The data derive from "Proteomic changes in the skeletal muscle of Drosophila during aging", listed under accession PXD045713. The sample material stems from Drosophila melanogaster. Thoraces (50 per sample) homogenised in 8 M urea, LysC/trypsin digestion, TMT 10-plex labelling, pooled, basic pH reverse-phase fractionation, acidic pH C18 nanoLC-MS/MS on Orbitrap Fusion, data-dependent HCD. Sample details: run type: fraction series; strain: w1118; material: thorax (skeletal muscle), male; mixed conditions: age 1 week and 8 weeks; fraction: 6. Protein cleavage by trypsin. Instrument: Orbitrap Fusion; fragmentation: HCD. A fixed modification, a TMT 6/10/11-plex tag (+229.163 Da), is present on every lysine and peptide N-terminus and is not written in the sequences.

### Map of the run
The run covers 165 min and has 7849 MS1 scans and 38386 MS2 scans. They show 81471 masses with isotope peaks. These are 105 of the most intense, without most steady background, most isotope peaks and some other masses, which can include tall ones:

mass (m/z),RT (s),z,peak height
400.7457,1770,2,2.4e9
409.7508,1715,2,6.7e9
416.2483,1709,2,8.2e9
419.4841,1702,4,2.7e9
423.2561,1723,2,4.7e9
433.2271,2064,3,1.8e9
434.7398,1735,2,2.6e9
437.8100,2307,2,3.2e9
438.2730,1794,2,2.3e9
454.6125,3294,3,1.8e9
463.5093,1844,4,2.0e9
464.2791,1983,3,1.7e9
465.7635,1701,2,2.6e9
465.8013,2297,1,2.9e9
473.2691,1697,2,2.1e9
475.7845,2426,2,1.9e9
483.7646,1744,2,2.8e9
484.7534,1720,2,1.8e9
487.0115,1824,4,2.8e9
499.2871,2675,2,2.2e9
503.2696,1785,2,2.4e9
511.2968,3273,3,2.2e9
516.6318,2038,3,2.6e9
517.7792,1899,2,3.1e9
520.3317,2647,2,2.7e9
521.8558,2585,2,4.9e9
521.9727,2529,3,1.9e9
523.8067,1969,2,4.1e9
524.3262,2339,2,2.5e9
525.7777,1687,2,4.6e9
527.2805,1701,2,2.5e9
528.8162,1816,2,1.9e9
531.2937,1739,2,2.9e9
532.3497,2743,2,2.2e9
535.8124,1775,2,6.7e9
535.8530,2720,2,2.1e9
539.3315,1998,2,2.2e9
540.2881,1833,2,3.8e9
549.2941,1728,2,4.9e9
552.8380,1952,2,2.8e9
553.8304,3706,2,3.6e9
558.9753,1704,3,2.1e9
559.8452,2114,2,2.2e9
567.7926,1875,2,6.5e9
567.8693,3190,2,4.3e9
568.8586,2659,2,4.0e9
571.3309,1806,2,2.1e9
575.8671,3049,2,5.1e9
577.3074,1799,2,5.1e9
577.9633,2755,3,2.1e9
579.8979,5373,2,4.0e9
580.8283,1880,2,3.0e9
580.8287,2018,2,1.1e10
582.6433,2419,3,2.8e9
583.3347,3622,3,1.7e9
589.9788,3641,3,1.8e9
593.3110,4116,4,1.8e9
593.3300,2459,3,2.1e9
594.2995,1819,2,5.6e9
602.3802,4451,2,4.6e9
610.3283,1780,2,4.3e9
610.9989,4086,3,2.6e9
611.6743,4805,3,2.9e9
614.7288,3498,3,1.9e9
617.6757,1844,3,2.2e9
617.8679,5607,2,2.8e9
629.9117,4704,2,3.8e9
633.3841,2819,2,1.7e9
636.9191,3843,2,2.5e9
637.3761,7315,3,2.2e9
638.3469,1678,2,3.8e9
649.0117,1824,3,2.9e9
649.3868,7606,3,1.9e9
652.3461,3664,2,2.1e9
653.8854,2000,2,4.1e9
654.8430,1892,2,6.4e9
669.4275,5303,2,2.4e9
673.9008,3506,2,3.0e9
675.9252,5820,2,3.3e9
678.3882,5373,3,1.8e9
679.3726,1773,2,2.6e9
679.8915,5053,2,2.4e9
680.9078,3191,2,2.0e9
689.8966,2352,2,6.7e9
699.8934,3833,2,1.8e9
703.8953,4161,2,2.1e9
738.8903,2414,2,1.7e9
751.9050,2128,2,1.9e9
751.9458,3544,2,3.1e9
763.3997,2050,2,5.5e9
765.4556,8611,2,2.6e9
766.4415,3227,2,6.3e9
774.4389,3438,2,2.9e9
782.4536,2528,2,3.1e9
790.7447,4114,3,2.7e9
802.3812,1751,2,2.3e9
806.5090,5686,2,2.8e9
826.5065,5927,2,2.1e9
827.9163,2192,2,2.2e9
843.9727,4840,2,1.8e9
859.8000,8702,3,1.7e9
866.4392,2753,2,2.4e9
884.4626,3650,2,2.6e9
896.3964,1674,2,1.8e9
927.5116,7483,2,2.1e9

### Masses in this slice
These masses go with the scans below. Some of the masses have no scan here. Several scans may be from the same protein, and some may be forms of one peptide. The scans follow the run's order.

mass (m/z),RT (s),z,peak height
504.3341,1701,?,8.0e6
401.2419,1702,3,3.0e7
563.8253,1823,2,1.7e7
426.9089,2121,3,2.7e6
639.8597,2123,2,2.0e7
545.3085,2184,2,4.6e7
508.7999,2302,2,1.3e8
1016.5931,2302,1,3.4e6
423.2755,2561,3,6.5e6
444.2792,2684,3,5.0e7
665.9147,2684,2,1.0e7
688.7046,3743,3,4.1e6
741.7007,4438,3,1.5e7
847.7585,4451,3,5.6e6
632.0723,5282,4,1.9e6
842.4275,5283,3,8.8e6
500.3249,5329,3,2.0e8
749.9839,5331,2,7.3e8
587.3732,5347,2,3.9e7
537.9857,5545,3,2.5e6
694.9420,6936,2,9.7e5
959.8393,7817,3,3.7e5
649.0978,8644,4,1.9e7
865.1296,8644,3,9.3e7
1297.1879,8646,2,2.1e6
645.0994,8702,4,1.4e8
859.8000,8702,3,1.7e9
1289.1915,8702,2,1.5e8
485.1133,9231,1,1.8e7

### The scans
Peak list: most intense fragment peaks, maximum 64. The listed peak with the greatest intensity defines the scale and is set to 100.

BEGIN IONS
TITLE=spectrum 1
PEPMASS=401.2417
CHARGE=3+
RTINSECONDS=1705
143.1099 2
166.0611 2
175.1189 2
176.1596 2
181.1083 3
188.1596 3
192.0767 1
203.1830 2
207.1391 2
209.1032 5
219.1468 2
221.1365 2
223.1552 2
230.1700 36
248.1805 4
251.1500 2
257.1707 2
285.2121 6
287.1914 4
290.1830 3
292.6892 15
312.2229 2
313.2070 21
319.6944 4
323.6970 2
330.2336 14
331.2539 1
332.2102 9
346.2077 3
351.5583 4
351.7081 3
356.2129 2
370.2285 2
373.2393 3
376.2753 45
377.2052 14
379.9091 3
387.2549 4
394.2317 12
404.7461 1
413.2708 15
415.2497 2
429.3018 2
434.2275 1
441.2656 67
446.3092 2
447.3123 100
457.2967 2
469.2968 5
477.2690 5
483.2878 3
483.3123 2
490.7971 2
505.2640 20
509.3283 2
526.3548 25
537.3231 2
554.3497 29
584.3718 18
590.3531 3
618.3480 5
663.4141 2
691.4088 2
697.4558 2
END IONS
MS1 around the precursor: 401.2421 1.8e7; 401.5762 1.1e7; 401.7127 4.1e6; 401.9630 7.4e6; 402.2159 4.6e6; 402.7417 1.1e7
Marked peaks: none
Match: unassigned

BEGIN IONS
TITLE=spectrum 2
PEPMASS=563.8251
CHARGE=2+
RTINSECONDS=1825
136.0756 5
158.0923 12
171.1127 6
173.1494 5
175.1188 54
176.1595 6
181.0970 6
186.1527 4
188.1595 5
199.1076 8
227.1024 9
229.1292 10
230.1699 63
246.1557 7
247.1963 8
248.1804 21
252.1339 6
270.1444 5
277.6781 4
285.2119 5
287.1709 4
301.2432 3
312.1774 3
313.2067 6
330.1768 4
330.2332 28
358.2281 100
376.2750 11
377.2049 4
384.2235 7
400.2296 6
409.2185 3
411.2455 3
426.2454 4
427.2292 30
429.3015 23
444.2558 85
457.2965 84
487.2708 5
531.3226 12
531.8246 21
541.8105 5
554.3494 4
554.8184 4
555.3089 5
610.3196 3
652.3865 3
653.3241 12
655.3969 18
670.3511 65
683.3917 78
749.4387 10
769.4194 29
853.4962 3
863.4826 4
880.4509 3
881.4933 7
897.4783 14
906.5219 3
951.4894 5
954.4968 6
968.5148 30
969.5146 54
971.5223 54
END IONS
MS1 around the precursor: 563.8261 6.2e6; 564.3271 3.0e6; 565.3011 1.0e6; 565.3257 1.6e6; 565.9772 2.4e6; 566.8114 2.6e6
Marked peaks: 358.2281 b1+; 444.2558 y4+; 457.2965 b2+; 683.3917 b4+; 670.3511 y6+; 230.1699 whole tag; 175.1188 y1+; 427.2292 y4-NH3+; 769.4194 y7+; 330.2332 a1+; 429.3015 a2+; 655.3969 a4+; 653.3241 y6-NH3+; 158.0923 y1-NH3+; 229.1292 y2-NH3+; 227.1024 int(PE); 199.1076 int(PT); 881.4933 b6+; 246.1557 y2+; 181.0970 int(PT-H2O); 171.1127 int(PT-CO); 252.1339 int(PTA-H2O); 270.1444 int(PTA); 555.3089 p-NH3++; 554.8184 p-H2O++; 554.3494 b3+; 426.2454 y4-H2O+; 330.1768 y3-NH3+; 863.4826 b6-H2O+; 853.4962 a6+
Match: QVPEPTAR
Confidence: 0.99

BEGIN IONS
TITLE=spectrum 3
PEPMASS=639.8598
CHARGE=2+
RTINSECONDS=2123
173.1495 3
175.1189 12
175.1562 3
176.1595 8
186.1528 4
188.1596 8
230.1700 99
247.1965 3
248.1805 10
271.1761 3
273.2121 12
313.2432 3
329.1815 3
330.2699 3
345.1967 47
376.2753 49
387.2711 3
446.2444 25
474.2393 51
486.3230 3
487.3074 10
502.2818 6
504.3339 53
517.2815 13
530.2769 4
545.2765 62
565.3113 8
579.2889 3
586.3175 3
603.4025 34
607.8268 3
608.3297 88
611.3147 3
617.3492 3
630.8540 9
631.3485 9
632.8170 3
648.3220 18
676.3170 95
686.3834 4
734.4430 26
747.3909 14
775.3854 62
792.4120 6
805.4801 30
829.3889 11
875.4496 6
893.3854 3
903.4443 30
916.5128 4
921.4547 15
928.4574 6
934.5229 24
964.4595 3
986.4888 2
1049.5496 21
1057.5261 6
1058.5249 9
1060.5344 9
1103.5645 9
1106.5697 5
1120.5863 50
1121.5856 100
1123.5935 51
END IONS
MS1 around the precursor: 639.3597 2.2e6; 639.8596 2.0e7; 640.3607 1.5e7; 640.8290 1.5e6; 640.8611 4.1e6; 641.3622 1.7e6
Marked peaks: 230.1700 whole tag; 676.3170 b4+; 775.3854 b5+; 545.2765 b3+; 504.3339 y2+; 474.2393 b2+; 376.2753 y1+; 345.1967 b1+; 603.4025 y3+; 903.4443 b6+; 805.4801 y5+; 734.4430 y4+; 446.2444 a2+; 934.5229 y6+; 648.3220 a4+; 747.3909 a5+; 517.2815 a3+; 487.3074 y2-NH3+; 631.3485 p-NH3++; 630.8540 p-H2O++; 875.4496 a6+; 916.5128 y6-H2O+; 486.3230 y2-H2O+
Match: DEAMVQK
Confidence: 0.99

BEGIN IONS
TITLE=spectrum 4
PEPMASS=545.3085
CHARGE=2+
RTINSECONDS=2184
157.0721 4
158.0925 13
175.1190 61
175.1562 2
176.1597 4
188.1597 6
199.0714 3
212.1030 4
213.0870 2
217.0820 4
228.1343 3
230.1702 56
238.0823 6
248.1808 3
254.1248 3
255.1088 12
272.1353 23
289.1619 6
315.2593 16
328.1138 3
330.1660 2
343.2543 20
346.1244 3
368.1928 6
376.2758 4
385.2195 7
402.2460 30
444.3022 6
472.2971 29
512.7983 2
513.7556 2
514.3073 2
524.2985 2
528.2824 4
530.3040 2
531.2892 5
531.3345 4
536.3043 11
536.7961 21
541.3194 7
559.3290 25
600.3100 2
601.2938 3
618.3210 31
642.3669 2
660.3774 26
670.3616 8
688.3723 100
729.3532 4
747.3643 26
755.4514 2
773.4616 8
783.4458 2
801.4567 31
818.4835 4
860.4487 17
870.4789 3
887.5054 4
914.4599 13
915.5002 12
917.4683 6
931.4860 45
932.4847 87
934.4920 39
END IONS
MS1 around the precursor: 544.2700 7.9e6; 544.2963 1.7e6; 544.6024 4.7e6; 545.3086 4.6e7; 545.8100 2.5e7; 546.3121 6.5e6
Marked peaks: 688.3723 b4+; 175.1190 y1+; 230.1702 whole tag; 618.3210 y5+; 801.4567 b5+; 402.2460 y3+; 472.2971 b2+; 660.3774 a4+; 747.3643 y6+; 559.3290 b3+; 272.1353 y2-NH3+; 536.7961 p-NH3++; 343.2543 b1+; 315.2593 a1+; 158.0925 y1-NH3+; 915.5002 b6+; 536.3043 p-H2O++; 670.3616 b4-H2O+; 773.4616 a5+; 385.2195 y3-NH3+; 541.3194 b3-H2O+; 444.3022 a2+; 289.1619 y2+; 531.2892 y4+; 531.3345 a3+; 887.5054 a6+; 729.3532 y6-H2O+; 217.0820 int(ES); 228.1343 int(LN); 346.1244 int(ESE); 328.1138 int(ESE-H2O); 199.0714 int(ES-H2O); 601.2938 y5-NH3+; 783.4458 b5-H2O+; 330.1660 int(SEL); 600.3100 y5-H2O+
Match: LESELNR
Confidence: 0.99

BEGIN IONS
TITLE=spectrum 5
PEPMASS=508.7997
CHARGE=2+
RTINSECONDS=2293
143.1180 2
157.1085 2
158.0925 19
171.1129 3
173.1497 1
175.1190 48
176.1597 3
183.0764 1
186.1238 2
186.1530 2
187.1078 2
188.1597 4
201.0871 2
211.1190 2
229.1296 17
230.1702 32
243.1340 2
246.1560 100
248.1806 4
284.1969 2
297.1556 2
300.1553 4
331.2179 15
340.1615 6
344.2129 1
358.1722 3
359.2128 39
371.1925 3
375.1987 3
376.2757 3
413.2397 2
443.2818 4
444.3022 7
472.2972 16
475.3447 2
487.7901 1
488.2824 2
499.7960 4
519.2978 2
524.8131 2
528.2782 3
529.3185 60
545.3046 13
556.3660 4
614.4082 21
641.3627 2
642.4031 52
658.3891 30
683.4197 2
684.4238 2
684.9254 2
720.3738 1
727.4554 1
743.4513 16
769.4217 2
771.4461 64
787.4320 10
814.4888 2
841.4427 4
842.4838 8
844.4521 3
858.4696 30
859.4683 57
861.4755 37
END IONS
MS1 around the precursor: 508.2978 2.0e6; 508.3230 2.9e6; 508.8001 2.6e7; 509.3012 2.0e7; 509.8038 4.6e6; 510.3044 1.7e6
Marked peaks: 246.1560 y2+; 771.4461 b5+; 529.3185 b3+; 642.4031 b4+; 175.1190 y1+; 359.2128 b1+; 230.1702 whole tag; 658.3891 y6+; 614.4082 a4+; 158.0925 y1-NH3+; 229.1296 y2-NH3+; 472.2972 b2+; 743.4513 a5+; 331.2179 a1+; 545.3046 y5+; 842.4838 b6+; 444.3022 a2+; 499.7960 p-H2O++; 300.1553 int(GLE); 171.1129 int(IG); 358.1722 y3-NH3+; 371.1925 int(GLEA); 528.2782 y5-NH3+; 375.1987 y3+; 641.3627 y6-NH3+; 413.2397 int(IGLE); 488.2824 y4+; 814.4888 a6+; 201.0871 int(EA); 243.1340 int(LE); 157.1085 y1-H2O+; 143.1180 int(IG-CO); 284.1969 int(IGL); 183.0764 int(EA-H2O)
Match: EIGLEAR
Confidence: 0.99

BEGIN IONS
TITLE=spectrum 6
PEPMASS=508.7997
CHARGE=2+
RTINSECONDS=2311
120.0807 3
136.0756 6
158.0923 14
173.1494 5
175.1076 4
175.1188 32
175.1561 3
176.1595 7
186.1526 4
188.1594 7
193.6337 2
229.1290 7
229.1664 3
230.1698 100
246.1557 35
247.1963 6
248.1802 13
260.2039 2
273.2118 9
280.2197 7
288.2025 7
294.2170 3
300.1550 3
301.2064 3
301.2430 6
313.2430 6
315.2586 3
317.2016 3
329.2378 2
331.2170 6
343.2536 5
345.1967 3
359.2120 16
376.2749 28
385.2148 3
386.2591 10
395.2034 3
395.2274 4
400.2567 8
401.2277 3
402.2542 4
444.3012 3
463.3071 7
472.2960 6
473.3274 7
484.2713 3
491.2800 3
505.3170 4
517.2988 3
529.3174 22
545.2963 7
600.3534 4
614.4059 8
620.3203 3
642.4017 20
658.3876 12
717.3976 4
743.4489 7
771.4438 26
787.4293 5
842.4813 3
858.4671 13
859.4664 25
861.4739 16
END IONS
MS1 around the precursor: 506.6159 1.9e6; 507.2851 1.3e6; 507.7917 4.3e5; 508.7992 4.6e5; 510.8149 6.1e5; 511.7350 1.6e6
The same precursor as scan 5 and at about the same time. Recurring here: that scan's b2+, b3+, b4+, b5+, b6+, y1+, y2+ and y6+.
Marked peaks: 230.1698 whole tag; 246.1557 y2+; 175.1188 y1+; 771.4438 b5+; 529.3174 b3+; 642.4017 b4+; 359.2120 b1+; 158.0923 y1-NH3+; 658.3876 y6+; 614.4059 a4+; 743.4489 a5+; 229.1290 y2-NH3+; 472.2960 b2+; 331.2170 a1+; 444.3012 a2+; 842.4813 b6+; 300.1550 int(GLE)
Match: EIGLEAR
Confidence: 0.95

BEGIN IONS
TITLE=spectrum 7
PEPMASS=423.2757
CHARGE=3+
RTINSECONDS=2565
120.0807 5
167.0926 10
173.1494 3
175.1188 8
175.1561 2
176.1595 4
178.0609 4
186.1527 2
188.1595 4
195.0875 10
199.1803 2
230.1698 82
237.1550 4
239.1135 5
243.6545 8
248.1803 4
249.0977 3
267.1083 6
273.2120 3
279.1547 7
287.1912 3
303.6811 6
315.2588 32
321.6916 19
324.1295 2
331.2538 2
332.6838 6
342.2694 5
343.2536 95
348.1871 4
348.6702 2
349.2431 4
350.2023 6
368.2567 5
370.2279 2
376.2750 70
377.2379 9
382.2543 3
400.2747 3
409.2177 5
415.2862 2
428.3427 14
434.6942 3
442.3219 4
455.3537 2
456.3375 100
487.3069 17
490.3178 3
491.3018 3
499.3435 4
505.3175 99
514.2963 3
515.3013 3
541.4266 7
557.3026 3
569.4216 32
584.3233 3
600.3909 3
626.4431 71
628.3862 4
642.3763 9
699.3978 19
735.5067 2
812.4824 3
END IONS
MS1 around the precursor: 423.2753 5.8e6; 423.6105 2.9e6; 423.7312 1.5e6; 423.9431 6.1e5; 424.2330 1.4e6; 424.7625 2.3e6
Marked peaks: 456.3375 b2+; 505.3175 y2+; 343.2536 b1+; 230.1698 whole tag; 626.4431 b4+; 376.2750 y1+; 569.4216 b3+; 315.2588 a1+; 321.6916 y3++; 699.3978 y4+; 487.3069 y2-H2O+; 428.3427 a2+; 167.0926 int(GH-CO); 195.0875 int(GH); 642.3763 y3+; 541.4266 a3+; 350.2023 y4++; 267.1083 int(HE); 239.1135 int(HE-CO); 812.4824 y5+; 249.0977 int(HE-H2O); 382.2543 b5++; 324.1295 int(GHE)
Match: LLLGHEK
Confidence: 0.80
Alternative assignments: IIIGHEK, 0.20
Leucine and isoleucine cannot be told apart here.

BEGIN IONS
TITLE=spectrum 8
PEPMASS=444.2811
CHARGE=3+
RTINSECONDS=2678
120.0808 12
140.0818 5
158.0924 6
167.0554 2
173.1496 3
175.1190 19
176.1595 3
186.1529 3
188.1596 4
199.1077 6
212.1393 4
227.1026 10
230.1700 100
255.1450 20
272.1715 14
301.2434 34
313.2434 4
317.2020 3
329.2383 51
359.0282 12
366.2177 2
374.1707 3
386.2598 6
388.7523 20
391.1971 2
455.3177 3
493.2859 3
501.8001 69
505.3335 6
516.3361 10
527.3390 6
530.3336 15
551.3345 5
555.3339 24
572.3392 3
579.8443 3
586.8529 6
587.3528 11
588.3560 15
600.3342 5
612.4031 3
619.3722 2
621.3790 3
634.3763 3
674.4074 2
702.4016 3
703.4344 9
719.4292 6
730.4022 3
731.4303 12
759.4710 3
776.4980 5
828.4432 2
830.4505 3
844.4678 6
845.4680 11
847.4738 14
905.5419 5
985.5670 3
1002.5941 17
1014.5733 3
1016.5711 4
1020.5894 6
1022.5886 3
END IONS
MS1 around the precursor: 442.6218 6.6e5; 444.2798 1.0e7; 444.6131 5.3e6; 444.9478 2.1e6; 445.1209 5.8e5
Marked peaks: 230.1700 whole tag; 501.8001 y6++; 329.2383 b1+; 301.2434 a1+; 555.3339 b3+; 255.1450 y2-NH3+; 388.7523 y4++; 175.1190 y1+; 1002.5941 y6+; 530.3336 b5++; 272.1715 y2+; 731.4303 int(PEFK); 120.0808 imm. F; 227.1026 int(PE); 505.3335 int(FK); 158.0924 y1-NH3+; 527.3390 a3+; 199.1077 int(PE-CO); 905.5419 y5+; 776.4980 y4+; 702.4016 b4+; 374.1707 int(PEF); 612.4031 y3-NH3+; 455.3177 int(KP); 634.3763 int(EFK); 493.2859 y6-NH3++; 759.4710 y4-NH3+; 985.5670 y6-NH3+; 674.4074 a4+
Match: VPEFKPR
Confidence: 0.99

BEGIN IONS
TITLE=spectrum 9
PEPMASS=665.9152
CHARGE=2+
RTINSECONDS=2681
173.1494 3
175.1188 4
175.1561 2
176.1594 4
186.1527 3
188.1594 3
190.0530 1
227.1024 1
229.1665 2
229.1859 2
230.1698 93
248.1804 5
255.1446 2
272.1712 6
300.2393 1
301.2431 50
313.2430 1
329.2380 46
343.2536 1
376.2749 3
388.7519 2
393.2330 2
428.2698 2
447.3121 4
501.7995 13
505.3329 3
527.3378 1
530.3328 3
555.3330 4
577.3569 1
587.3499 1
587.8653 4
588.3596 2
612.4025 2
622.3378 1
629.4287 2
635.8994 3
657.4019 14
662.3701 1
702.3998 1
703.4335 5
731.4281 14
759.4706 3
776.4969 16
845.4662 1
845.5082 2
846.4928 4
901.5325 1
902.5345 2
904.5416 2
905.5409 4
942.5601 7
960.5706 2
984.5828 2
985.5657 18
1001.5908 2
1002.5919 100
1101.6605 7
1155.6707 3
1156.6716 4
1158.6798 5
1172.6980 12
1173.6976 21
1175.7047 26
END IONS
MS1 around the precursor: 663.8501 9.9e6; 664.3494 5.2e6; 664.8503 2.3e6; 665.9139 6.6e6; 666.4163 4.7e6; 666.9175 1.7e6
Same neutral mass as scan 8, at another charge and at about the same time. Recurring here: scan 8's b5++, y1+, y2+, y4+, y4++, y5+, y6+ and y6++.
Marked peaks: 1002.5919 y6+; 230.1698 whole tag; 301.2431 a1+; 329.2380 b1+; 985.5657 y6-NH3+; 776.4969 y4+; 731.4281 int(PEFK); 657.4019 p-NH3++; 501.7995 y6++; 272.1712 y2+; 555.3330 b3+; 175.1188 y1+; 905.5409 y5+; 759.4706 y4-NH3+; 530.3328 b5++; 505.3329 int(FK); 388.7519 y4++; 629.4287 y3+; 612.4025 y3-NH3+; 255.1446 y2-NH3+; 984.5828 y6-H2O+; 527.3378 a3+; 227.1024 int(PE); 702.3998 b4+
Match: VPEFKPR
Confidence: 0.99

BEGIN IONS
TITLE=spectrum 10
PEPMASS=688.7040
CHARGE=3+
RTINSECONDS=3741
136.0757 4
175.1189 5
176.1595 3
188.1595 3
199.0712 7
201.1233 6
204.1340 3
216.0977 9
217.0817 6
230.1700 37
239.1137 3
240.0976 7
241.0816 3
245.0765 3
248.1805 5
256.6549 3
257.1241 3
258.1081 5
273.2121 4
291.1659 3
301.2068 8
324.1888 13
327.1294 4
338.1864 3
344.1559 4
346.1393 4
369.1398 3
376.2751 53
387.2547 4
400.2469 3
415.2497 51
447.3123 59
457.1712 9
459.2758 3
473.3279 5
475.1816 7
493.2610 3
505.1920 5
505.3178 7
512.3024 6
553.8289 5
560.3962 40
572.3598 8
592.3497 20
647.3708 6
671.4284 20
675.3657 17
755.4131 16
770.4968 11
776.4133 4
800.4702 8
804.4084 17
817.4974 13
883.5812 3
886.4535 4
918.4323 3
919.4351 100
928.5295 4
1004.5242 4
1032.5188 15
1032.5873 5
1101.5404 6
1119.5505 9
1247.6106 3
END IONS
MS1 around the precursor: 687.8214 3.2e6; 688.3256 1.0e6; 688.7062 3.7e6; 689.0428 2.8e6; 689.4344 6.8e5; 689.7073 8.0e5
Marked peaks: 919.4351 b6+; 447.3123 y2+; 376.2751 y1+; 415.2497 b2+; 560.3962 y3+; 230.1700 whole tag; 671.4284 y4-H2O+; 675.3657 b4+; 804.4084 b5+; 1032.5188 b7+; 817.4974 y5+; 1119.5505 b8+; 216.0977 int(SQ); 301.2068 b1+; 800.4702 y5-NH3+; 240.0976 int(QE-H2O); 1101.5404 b8-H2O+; 201.1233 int(IS); 647.3708 a4+; 217.0817 int(ED-CO); 512.3024 b3+; 258.1081 int(QE); 505.1920 int(PYED); 1032.5873 y7+; 273.2121 a1+; 1004.5242 a7+; 776.4133 a5+; 344.1559 int(SQQ); 136.0757 imm. Y; 387.2547 a2+; 928.5295 y6-NH3+; 400.2469 y5-H2O++; 1247.6106 b9+; 257.1241 int(QQ); 245.0765 int(ED)
Match: ANPYEDISQQELAK
Confidence: 0.99

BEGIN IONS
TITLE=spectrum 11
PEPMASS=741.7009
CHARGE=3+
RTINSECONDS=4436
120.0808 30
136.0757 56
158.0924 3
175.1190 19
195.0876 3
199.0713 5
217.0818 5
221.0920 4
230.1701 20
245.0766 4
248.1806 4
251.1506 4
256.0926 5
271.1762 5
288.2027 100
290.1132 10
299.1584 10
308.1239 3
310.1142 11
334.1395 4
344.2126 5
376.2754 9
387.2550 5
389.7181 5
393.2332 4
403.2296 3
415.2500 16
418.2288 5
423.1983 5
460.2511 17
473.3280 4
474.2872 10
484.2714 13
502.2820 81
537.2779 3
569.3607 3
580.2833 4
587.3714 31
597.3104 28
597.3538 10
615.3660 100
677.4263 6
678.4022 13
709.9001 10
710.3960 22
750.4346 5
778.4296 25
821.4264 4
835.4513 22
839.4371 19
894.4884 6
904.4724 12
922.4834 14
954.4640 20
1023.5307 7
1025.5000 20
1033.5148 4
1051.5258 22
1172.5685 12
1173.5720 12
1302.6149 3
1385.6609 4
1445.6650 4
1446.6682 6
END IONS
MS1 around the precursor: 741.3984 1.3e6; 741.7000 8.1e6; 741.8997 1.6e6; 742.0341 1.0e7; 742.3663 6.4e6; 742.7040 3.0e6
Marked peaks: 615.3660 b5+; 288.2027 y2+; 502.2820 b4+; 136.0757 imm. Y; 587.3714 a5+; 120.0808 imm. F; 597.3104 y5+; 778.4296 b6+; 710.3960 y6+; 835.4513 b7+; 1051.5258 b9+; 230.1701 whole tag; 1025.5000 y9+; 954.4640 y8+; 839.4371 y7+; 175.1190 y1+; 460.2511 y4+; 415.2500 b3+; 922.4834 b8+; 484.2714 b4-H2O+; 1173.5720 y10+ M+1; 1172.5685 y10+; 904.4724 b8-H2O+; 310.1142 int(HGD); 474.2872 a4+; 597.3538 b5-H2O+; 290.1132 int(YGS-H2O); 299.1584 y5++; 1023.5307 a9+; 894.4884 a8+; 1446.6682 y13+ M+1; 423.1983 int(LHGD); 217.0818 int(SE); 750.4346 a6+; 387.2550 a3+; 271.1762 y2-NH3+; 199.0713 int(SE-H2O); 344.2126 b2+; 245.0766 int(DE); 821.4264 y7-H2O+; 580.2833 y5-NH3+; 334.1395 int(FAD); 221.0920 int(YG); 1445.6650 y13+; 251.1506 int(LH); 1033.5148 b9-H2O+; 195.0876 int(HG); 158.0924 y1-NH3+; 308.1239 int(YGS); 403.2296 y3+
Match: GGASIYGSEFADELHGDLR
Confidence: 0.99

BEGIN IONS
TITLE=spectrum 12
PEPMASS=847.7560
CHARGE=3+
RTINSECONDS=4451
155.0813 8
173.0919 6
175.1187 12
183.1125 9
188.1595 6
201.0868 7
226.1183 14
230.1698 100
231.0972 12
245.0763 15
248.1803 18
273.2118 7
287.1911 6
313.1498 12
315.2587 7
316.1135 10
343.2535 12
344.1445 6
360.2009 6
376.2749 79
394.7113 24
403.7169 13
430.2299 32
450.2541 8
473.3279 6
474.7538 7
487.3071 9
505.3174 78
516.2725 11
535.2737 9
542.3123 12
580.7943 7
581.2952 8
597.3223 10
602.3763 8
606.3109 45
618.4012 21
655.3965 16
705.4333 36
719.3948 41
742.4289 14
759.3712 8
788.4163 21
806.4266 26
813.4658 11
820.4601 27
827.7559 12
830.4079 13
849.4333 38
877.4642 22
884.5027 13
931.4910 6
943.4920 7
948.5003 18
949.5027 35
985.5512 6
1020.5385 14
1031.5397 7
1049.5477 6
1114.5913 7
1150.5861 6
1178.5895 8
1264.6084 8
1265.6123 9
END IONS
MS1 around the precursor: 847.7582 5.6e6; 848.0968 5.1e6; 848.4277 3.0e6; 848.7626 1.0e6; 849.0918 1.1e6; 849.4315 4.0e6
Marked peaks: 230.1698 whole tag; 376.2749 y1+; 505.3174 y2+; 606.3109 b4+; 719.3948 b5+; 705.4333 y4+; 949.5027 y6+; 820.4601 y5+; 806.4266 b6+; 877.4642 b7+; 618.4012 y3+; 788.4163 b6-H2O+; 948.5003 b8+; 655.3965 b5-CH4SO+; 245.0763 int(DE); 1020.5385 y7+; 742.4289 b6-CH4SO+; 884.5027 b8-CH4SO+; 542.3123 b4-CH4SO+; 231.0972 int(TE); 813.4658 b7-CH4SO+; 316.1135 int(DEA); 1265.6123 y9+ M+1; 535.2737 b3+; 487.3071 y2-H2O+; 155.0813 int(TA-H2O); 1264.6084 y9+; 1178.5895 b10+; 201.0868 int(EA); 1114.5913 b10-CH4SO+; 1031.5397 b9-H2O+; 1049.5477 b9+; 931.4910 y6-H2O+; 344.1445 int(EVD); 173.0919 int(TA); 985.5512 b9-CH4SO+
Match: M[Oxidation]GTAISAATEVDEAEDSIEK
Confidence: 0.99

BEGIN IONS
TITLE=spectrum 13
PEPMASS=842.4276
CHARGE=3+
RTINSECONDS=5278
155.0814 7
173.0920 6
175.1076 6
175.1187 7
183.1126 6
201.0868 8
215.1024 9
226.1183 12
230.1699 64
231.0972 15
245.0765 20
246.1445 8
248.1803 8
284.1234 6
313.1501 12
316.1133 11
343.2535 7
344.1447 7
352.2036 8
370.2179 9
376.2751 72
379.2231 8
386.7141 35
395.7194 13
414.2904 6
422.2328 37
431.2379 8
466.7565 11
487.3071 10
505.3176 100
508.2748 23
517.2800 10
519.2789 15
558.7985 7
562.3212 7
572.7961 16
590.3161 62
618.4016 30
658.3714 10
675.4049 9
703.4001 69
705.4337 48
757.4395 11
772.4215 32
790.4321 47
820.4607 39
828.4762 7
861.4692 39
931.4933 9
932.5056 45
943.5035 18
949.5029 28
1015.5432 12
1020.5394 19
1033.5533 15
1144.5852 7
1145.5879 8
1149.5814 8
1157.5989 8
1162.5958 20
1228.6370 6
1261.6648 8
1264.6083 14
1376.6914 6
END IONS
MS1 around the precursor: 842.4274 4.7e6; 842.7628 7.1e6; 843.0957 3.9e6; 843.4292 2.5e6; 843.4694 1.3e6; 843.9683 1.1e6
Against scan 12, this peptide measures about 15.99 Da lighter. The peaks in common include scan 12's y1+, y2+, y3+, y4+, y5+, y6+, y7+ and y9+. Moved by the same mass: that scan's b3+ to 519.2789, b4+ to 590.3161, b5+ to 703.4001, b6+ to 790.4321, b7+ to 861.4692.
Marked peaks: 505.3176 y2+; 376.2751 y1+; 703.4001 b5+; 230.1699 whole tag; 590.3161 b4+; 705.4337 y4+; 790.4321 b6+; 932.5056 b8+; 820.4607 y5+; 861.4692 b7+; 772.4215 b6-H2O+; 618.4016 y3+; 949.5029 y6+; 1162.5958 b10+; 245.0765 int(DE); 1020.5394 y7+; 231.0972 int(TE); 519.2789 b3+; 1033.5533 b9+; 1264.6083 y9+; 1015.5432 b9-H2O+; 316.1133 int(DEA); 487.3071 y2-H2O+; 215.1024 int(VD); 675.4049 a5+; 931.4933 y6-H2O+; 201.0868 int(EA); 1149.5814 y8+; 1145.5879 b10-H2O+ M+1; 1261.6648 b11+; 155.0814 int(TA-H2O); 344.1447 int(EVD); 562.3212 a4+; 1144.5852 b10-H2O+; 173.0920 int(TA); 1376.6914 b12+
Match: MGTAISAATEVDEAEDSIEK
Confidence: 0.99

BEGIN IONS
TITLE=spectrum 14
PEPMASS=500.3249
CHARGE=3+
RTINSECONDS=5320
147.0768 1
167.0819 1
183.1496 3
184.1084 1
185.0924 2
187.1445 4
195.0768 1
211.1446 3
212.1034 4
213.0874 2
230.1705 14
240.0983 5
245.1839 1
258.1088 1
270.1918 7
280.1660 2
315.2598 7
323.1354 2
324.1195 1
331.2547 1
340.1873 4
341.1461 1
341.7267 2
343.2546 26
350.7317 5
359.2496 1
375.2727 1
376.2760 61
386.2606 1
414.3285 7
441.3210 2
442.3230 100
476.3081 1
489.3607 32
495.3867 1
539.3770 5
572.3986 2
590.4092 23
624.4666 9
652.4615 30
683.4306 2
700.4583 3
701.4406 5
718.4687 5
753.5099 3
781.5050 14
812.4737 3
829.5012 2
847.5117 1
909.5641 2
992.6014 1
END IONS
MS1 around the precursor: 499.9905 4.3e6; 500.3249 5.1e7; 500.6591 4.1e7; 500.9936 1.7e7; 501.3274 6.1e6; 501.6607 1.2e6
Marked peaks: 442.3230 b2+; 376.2760 y1+; 489.3607 y2+; 652.4615 b4+; 343.2546 b1+; 590.4092 y3+; 781.5050 b5+; 230.1705 whole tag; 624.4666 a4+; 414.3285 a2+; 315.2598 a1+; 240.0983 int(EQ-H2O); 701.4406 y4-NH3+; 539.3770 b3+; 718.4687 y4+; 350.7317 y4-H2O++; 340.1873 int(PLE); 753.5099 a5+; 183.1496 int(PL-CO); 211.1446 int(PL); 700.4583 y4-H2O+; 829.5012 y5-H2O+; 909.5641 b6+; 572.3986 y3-H2O+; 258.1088 int(EQ); 245.1839 y2++; 847.5117 y5+; 359.2496 y1-NH3+; 992.6014 b7-H2O+
Match: LVPLEQTIK
Confidence: 0.99

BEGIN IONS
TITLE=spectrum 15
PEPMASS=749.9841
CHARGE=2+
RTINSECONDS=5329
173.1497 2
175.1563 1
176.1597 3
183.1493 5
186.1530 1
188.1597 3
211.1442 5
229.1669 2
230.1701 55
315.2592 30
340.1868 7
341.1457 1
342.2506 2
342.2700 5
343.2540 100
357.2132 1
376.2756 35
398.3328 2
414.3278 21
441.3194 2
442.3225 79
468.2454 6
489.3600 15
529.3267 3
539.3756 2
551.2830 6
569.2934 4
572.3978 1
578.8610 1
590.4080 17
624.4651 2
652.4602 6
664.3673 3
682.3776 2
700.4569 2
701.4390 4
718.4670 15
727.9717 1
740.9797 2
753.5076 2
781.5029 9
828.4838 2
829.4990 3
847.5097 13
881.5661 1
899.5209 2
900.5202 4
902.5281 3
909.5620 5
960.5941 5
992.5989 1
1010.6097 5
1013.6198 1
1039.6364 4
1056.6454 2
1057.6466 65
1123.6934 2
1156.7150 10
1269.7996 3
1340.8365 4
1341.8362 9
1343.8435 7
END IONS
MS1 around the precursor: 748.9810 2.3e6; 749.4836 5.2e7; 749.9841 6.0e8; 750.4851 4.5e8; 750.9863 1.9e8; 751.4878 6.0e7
The same neutral mass as scan 14, in a different charge state and at about the same time. Recurring here: scan 14's b4+, b5+, b6+, y1+, y2+, y3+, y4+ and y5+.
Marked peaks: 343.2540 b1+; 442.3225 b2+; 1057.6466 y7+; 230.1701 whole tag; 376.2756 y1+; 315.2592 a1+; 414.3278 a2+; 590.4080 y3+; 489.3600 y2+; 718.4670 y4+; 847.5097 y5+; 1156.7150 y8+; 781.5029 b5+; 340.1868 int(PLE); 652.4602 b4+; 468.2454 int(PLEQ); 960.5941 y6+; 1010.6097 b7+; 183.1493 int(PL-CO); 909.5620 b6+; 211.1442 int(PL); 569.2934 int(PLEQT); 701.4390 y4-NH3+; 1039.6364 y7-H2O+; 529.3267 y7++; 829.4990 y5-H2O+; 624.4651 a4+; 1123.6934 b8+; 700.4569 y4-H2O+; 753.5076 a5+; 539.3756 b3+; 682.3776 int(PLEQTI); 740.9797 p-H2O++; 992.5989 b7-H2O+; 578.8610 y8++; 572.3978 y3-H2O+; 881.5661 a6+
Match: LVPLEQTIK
Confidence: 0.99

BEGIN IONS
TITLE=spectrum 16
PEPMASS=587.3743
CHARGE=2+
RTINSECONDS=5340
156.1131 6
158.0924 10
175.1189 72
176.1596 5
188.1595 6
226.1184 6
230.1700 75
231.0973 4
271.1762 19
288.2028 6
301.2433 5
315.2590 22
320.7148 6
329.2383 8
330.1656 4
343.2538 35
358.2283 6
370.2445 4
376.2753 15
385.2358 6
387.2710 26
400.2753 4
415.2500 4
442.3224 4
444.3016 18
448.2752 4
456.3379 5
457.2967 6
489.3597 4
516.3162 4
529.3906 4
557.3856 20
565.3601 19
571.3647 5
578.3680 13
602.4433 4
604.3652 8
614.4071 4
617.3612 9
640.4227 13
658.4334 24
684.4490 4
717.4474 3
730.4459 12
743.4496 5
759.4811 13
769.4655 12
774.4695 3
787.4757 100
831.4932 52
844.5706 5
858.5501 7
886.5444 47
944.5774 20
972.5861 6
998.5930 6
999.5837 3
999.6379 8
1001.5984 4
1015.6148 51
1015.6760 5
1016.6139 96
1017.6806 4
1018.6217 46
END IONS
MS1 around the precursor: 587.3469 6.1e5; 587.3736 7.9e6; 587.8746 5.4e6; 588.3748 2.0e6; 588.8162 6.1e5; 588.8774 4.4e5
Marked peaks: 787.4757 b5+; 230.1700 whole tag; 175.1189 y1+; 831.4932 y7+; 886.5444 b6+; 343.2538 b1+; 387.2710 y3+; 658.4334 b4+; 315.2590 a1+; 557.3856 b3+; 271.1762 y2-NH3+; 444.3016 b2+; 759.4811 a5+; 578.3680 p-H2O++; 640.4227 b4-H2O+; 730.4459 y6+; 769.4655 b5-H2O+; 158.0924 y1-NH3+; 617.3612 y5+; 858.5501 a6+; 288.2028 y2+; 370.2445 y3-NH3+; 231.0973 int(TE); 516.3162 y4+; 529.3906 a3+; 330.1656 int(TEV)
Match: LTLTEVLR
Confidence: 0.99

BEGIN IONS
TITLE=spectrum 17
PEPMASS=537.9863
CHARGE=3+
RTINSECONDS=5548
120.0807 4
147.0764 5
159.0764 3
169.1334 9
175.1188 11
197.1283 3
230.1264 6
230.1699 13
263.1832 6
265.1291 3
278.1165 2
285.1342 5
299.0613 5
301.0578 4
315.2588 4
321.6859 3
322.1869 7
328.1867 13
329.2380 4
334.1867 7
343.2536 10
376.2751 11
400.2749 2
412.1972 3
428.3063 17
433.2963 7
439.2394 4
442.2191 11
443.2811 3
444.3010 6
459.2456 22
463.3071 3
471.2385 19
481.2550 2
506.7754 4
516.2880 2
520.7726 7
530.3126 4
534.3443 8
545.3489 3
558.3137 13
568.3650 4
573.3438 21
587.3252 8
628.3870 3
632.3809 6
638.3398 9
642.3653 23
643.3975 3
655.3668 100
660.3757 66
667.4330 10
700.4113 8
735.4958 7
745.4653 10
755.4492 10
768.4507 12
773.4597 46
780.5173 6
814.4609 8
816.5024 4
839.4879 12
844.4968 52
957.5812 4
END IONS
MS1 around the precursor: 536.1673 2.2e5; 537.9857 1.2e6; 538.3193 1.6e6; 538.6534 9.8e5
Marked peaks: 655.3668 y5+; 660.3757 b4+; 844.4968 b6+; 773.4597 b5+; 642.3653 b4-H2O+; 459.2456 y3+; 573.3438 b3+; 328.1867 y5++; 558.3137 y4+; 230.1699 whole tag; 768.4507 y6+; 839.4879 y7+; 175.1188 y1+; 442.2191 y3-NH3+; 343.2536 b1+; 745.4653 a5+; 755.4492 b5-H2O+; 169.1334 int(PV-CO); 638.3398 y5-NH3+; 322.1869 y2+; 334.1867 int(PVH); 444.3010 b2+; 230.1264 y3++; 632.3809 a4+; 285.1342 int(HF); 816.5024 a6+; 957.5812 b7+; 315.2588 a1+; 120.0807 imm. F; 197.1283 int(PV); 545.3489 a3+; 481.2550 int(PVHF)
Match: ITESLALPVHFR
Confidence: 0.99
Probable co-eluting peptide: NVSLGNVLANINR (3+, m/z 538.32): 443.2811 b2+; 516.2880 y4+; 530.3126 b3+; 587.3252 y5+; 643.3975 b4+; 700.4113 y6+; 814.4609 b6+

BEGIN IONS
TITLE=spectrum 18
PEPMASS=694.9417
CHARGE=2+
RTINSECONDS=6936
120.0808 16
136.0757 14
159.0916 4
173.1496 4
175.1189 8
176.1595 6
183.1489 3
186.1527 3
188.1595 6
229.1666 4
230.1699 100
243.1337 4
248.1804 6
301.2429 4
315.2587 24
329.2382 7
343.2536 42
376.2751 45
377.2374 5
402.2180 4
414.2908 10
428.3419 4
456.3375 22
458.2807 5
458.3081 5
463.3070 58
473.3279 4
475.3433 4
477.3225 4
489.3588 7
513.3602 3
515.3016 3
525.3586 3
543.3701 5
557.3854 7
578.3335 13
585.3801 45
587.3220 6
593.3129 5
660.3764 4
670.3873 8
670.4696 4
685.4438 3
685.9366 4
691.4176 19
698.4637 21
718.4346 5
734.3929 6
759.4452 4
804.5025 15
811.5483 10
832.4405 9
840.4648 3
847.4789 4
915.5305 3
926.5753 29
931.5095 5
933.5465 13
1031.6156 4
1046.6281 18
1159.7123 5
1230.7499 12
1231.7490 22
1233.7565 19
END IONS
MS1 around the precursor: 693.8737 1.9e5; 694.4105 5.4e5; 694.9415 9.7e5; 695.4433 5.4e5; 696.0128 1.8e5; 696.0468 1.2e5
Marked peaks: 230.1699 whole tag; 463.3070 y2+; 376.2751 y1+; 585.3801 b3+; 343.2536 b1+; 926.5753 b6+; 315.2587 a1+; 456.3375 b2+; 698.4637 b4+; 691.4176 y4+; 1046.6281 y7+; 804.5025 y5+; 578.3335 y3+; 933.5465 y6+; 811.5483 b5+; 557.3854 a3+; 243.1337 int(LE); 685.9366 p-H2O++; 428.3419 a2+; 670.4696 a4+; 515.3016 y7-NH3++; 915.5305 y6-H2O+
Match: LLEILDSK
Confidence: 0.99

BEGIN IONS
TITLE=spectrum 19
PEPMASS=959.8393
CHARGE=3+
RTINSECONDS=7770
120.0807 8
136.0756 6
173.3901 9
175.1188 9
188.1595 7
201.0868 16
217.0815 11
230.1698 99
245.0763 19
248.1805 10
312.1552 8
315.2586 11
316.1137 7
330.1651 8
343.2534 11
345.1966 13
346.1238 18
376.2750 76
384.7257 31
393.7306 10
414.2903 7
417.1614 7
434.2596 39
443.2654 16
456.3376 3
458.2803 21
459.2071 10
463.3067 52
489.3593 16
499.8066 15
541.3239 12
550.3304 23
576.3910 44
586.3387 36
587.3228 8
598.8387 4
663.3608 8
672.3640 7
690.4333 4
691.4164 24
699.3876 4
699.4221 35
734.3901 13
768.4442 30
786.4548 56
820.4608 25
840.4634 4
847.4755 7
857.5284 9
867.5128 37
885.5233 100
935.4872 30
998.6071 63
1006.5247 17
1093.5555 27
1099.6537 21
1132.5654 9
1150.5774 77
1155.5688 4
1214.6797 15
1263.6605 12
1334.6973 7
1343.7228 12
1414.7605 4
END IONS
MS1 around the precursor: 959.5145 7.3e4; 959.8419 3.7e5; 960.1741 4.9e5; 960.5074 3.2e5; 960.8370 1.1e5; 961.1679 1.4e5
Marked peaks: 885.5233 b6+; 230.1698 whole tag; 1150.5774 y9+; 376.2750 y1+; 998.6071 b7+; 786.4548 b5+; 463.3067 y2+; 576.3910 y3+; 867.5128 b6-H2O+; 586.3387 b3+; 699.4221 b4+; 768.4442 b5-H2O+; 935.4872 y6+; 1093.5555 y8+; 820.4608 y5+; 691.4164 y4+; 458.2803 b2+; 1099.6537 b8+; 245.0763 int(DE); 346.1238 int(TDE); 1006.5247 y7+; 201.0868 int(EA); 1214.6797 b9+; 345.1966 b1+; 1263.6605 y10+; 1343.7228 b10+; 217.0815 int(TD); 459.2071 int(LTDE); 1132.5654 y9-H2O+; 857.5284 a6+; 330.1651 int(LTD); 312.1552 int(LTD-H2O); 316.1137 int(DEA); 1334.6973 y11+; 417.1614 int(TDEA); 1414.7605 b11+
Match: DIQLSVLTDEAEALGSADEDLSK
Confidence: 0.99

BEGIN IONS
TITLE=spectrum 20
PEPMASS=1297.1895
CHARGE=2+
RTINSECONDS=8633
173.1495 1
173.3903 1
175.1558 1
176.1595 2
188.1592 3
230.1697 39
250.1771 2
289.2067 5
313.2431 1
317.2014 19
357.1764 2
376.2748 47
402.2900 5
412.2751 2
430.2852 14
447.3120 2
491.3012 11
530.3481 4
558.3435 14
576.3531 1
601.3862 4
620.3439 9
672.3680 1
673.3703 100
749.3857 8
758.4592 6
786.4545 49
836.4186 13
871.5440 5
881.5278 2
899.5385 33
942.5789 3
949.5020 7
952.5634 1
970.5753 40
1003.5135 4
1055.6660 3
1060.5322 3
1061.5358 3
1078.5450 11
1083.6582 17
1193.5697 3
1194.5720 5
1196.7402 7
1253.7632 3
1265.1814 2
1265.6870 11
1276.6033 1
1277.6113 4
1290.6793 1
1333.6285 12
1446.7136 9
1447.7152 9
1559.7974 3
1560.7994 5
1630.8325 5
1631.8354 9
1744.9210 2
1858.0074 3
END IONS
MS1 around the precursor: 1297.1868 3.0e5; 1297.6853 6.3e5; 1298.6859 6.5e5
Marked peaks: 673.3703 b4+; 786.4545 b5+; 376.2748 y1+; 970.5753 b7+; 230.1697 whole tag; 899.5385 b6+; 317.2014 b1+; 1083.6582 b8+; 430.2852 b2+; 558.3435 b3+; 836.4186 y5+; 1333.6285 y10-CH4SO+; 1078.5450 y7+; 491.3012 y2+; 1447.7152 y11-CH4SO+ M+1; 620.3439 y3+; 1631.8354 y13-CH4SO+ M+1; 1446.7136 y11-CH4SO+; 749.3857 y4+; 949.5020 y6+; 1196.7402 b9+; 758.4592 a5+; 1560.7994 y12-CH4SO+ M+1; 402.2900 a2+; 1630.8325 y13-CH4SO+; 871.5440 a6+; 289.2067 a1+; 530.3481 a3+; 1559.7974 y12-CH4SO+; 942.5789 a7+; 1061.5358 y7-H2O+ M+1; 1193.5697 y8+; 1055.6660 a8+; 1060.5322 y7-H2O+; 1253.7632 b10+; 1265.1814 p-CH4SO++; 412.2751 b2-H2O+; 357.1764 int(LQD); 881.5278 b6-H2O+; 1276.6033 y9-CH4SO+; 952.5634 b7-H2O+
Match: SLQDIIAILGM[Oxidation]DELSEEDK
Confidence: 0.99

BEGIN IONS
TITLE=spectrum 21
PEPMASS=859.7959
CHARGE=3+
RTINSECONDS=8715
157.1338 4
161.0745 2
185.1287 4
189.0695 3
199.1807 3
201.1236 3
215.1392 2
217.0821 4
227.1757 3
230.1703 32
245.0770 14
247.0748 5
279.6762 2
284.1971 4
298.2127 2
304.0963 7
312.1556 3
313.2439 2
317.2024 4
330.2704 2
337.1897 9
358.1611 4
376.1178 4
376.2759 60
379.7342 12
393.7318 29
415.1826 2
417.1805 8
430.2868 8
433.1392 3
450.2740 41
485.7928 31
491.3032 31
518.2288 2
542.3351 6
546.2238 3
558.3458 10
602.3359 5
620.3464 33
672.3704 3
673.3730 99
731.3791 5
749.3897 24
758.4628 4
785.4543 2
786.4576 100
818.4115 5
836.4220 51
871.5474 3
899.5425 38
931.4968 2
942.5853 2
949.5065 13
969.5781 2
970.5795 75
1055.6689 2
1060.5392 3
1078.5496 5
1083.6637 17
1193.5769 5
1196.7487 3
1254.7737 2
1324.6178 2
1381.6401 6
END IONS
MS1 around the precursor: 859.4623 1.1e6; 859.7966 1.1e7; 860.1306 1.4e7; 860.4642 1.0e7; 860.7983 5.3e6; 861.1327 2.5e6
Relative to scan 20, this peptide measures about 16.00 Da lighter. The peaks in common include scan 20's y1+, y2+, y3+, y4+, y5+, y6+, y7+ and y8+.
Marked peaks: 786.4576 b5+; 673.3730 b4+; 970.5795 b7+; 376.2759 y1+; 836.4220 y5+; 899.5425 b6+; 620.3464 y3+; 230.1703 whole tag; 491.3032 y2+; 749.3897 y4+; 1083.6637 b8+; 245.0770 int(DE); 949.5065 y6+; 558.3458 b3+; 417.1805 int(LGMD); 430.2868 b2+; 304.0963 int(GMD); 1381.6401 y10+; 1193.5769 y8+; 731.3791 y4-H2O+; 1078.5496 y7+; 818.4115 y5-H2O+; 247.0748 int(MD); 602.3359 y3-H2O+; 185.1287 int(IA); 317.2024 b1+; 376.1178 int(MDE); 217.0821 int(SE); 157.1338 int(IA-CO); 358.1611 int(DEL); 284.1971 int(ILG); 758.4628 a5+; 199.1807 int(II-CO); 201.1236 int(LS); 433.1392 int(GMDE); 227.1757 int(II); 1196.7487 b9+; 189.0695 int(GM); 871.5474 a6+; 1060.5392 y7-H2O+; 161.0745 int(GM-CO); 942.5853 a7+; 298.2127 int(IIA); 1324.6178 y9+; 931.4968 y6-H2O+; 1055.6689 a8+
Match: SLQDIIAILGMDELSEEDK
Confidence: 0.99

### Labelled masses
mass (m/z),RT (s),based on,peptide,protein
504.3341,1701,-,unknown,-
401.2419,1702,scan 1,unknown,-
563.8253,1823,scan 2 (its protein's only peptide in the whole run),QVPEPTAR,Taz (rests on one peptide)
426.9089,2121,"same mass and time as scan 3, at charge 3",DEAMVQK,EG:152A3.5 protein (Fbgn0003116;pn protein) (O18399)
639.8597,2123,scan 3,DEAMVQK,EG:152A3.5 protein (Fbgn0003116;pn protein) (O18399)
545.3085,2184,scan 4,LESELNR,EG:152A3.5 protein (Fbgn0003116;pn protein) (O18399)
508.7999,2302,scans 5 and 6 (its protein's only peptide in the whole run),EIGLEAR,pug (rests on one peptide)
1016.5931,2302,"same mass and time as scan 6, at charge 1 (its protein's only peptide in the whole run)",EIGLEAR,pug (rests on one peptide)
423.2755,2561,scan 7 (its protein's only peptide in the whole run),LLLGHEK (I or L uncertain),LP02352p (Q9VD22) (rests on one peptide)
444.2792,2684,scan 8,VPEFKPR,Uba1
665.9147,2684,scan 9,VPEFKPR,Uba1
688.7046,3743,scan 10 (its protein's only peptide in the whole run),ANPYEDISQQELAK,Cdc5 (rests on one peptide)
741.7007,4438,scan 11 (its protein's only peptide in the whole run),GGASIYGSEFADELHGDLR,Cypl (rests on one peptide)
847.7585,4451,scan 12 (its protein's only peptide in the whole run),M[Oxidation]GTAISAATEVDEAEDSIEK,Stt3B (rests on one peptide)
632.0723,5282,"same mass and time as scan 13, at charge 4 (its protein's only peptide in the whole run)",MGTAISAATEVDEAEDSIEK,Stt3B (rests on one peptide)
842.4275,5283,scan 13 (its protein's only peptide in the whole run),MGTAISAATEVDEAEDSIEK,Stt3B (rests on one peptide)
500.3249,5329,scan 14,LVPLEQTIK,ATPsynbeta
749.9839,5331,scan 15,LVPLEQTIK,ATPsynbeta
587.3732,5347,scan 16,LTLTEVLR,EG:152A3.5 protein (Fbgn0003116;pn protein) (O18399)
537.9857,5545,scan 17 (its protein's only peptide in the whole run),ITESLALPVHFR,Phosphatidylinositol-glycan biosynthesis class X protein (F3YDB9) (rests on one peptide)
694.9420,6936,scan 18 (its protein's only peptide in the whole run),LLEILDSK,Tsp39D (rests on one peptide)
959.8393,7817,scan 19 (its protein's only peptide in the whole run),DIQLSVLTDEAEALGSADEDLSK,Plc21C (rests on one peptide)
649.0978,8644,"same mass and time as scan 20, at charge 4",SLQDIIAILGM[Oxidation]DELSEEDK,ATPsynbeta
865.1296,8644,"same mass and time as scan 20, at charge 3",SLQDIIAILGM[Oxidation]DELSEEDK,ATPsynbeta
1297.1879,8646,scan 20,SLQDIIAILGM[Oxidation]DELSEEDK,ATPsynbeta
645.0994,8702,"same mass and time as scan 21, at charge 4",SLQDIIAILGMDELSEEDK,ATPsynbeta
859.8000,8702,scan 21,SLQDIIAILGMDELSEEDK,ATPsynbeta
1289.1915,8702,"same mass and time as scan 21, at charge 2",SLQDIIAILGMDELSEEDK,ATPsynbeta
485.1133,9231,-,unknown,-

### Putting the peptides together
- Scans 3, 4 and 16: 3 peptides of EG:152A3.5 protein (Fbgn0003116;pn protein) (pn, O18399). These scans cover residues 210-223 and 245-252 of its 405 residues.
- Scans 14, 15, 20 and 21: 2 peptides of ATP synthase subunit beta, mitochondrial (ATPsynbeta, Q05825). These scans cover residues 410-428 and 458-466 of its 505 residues.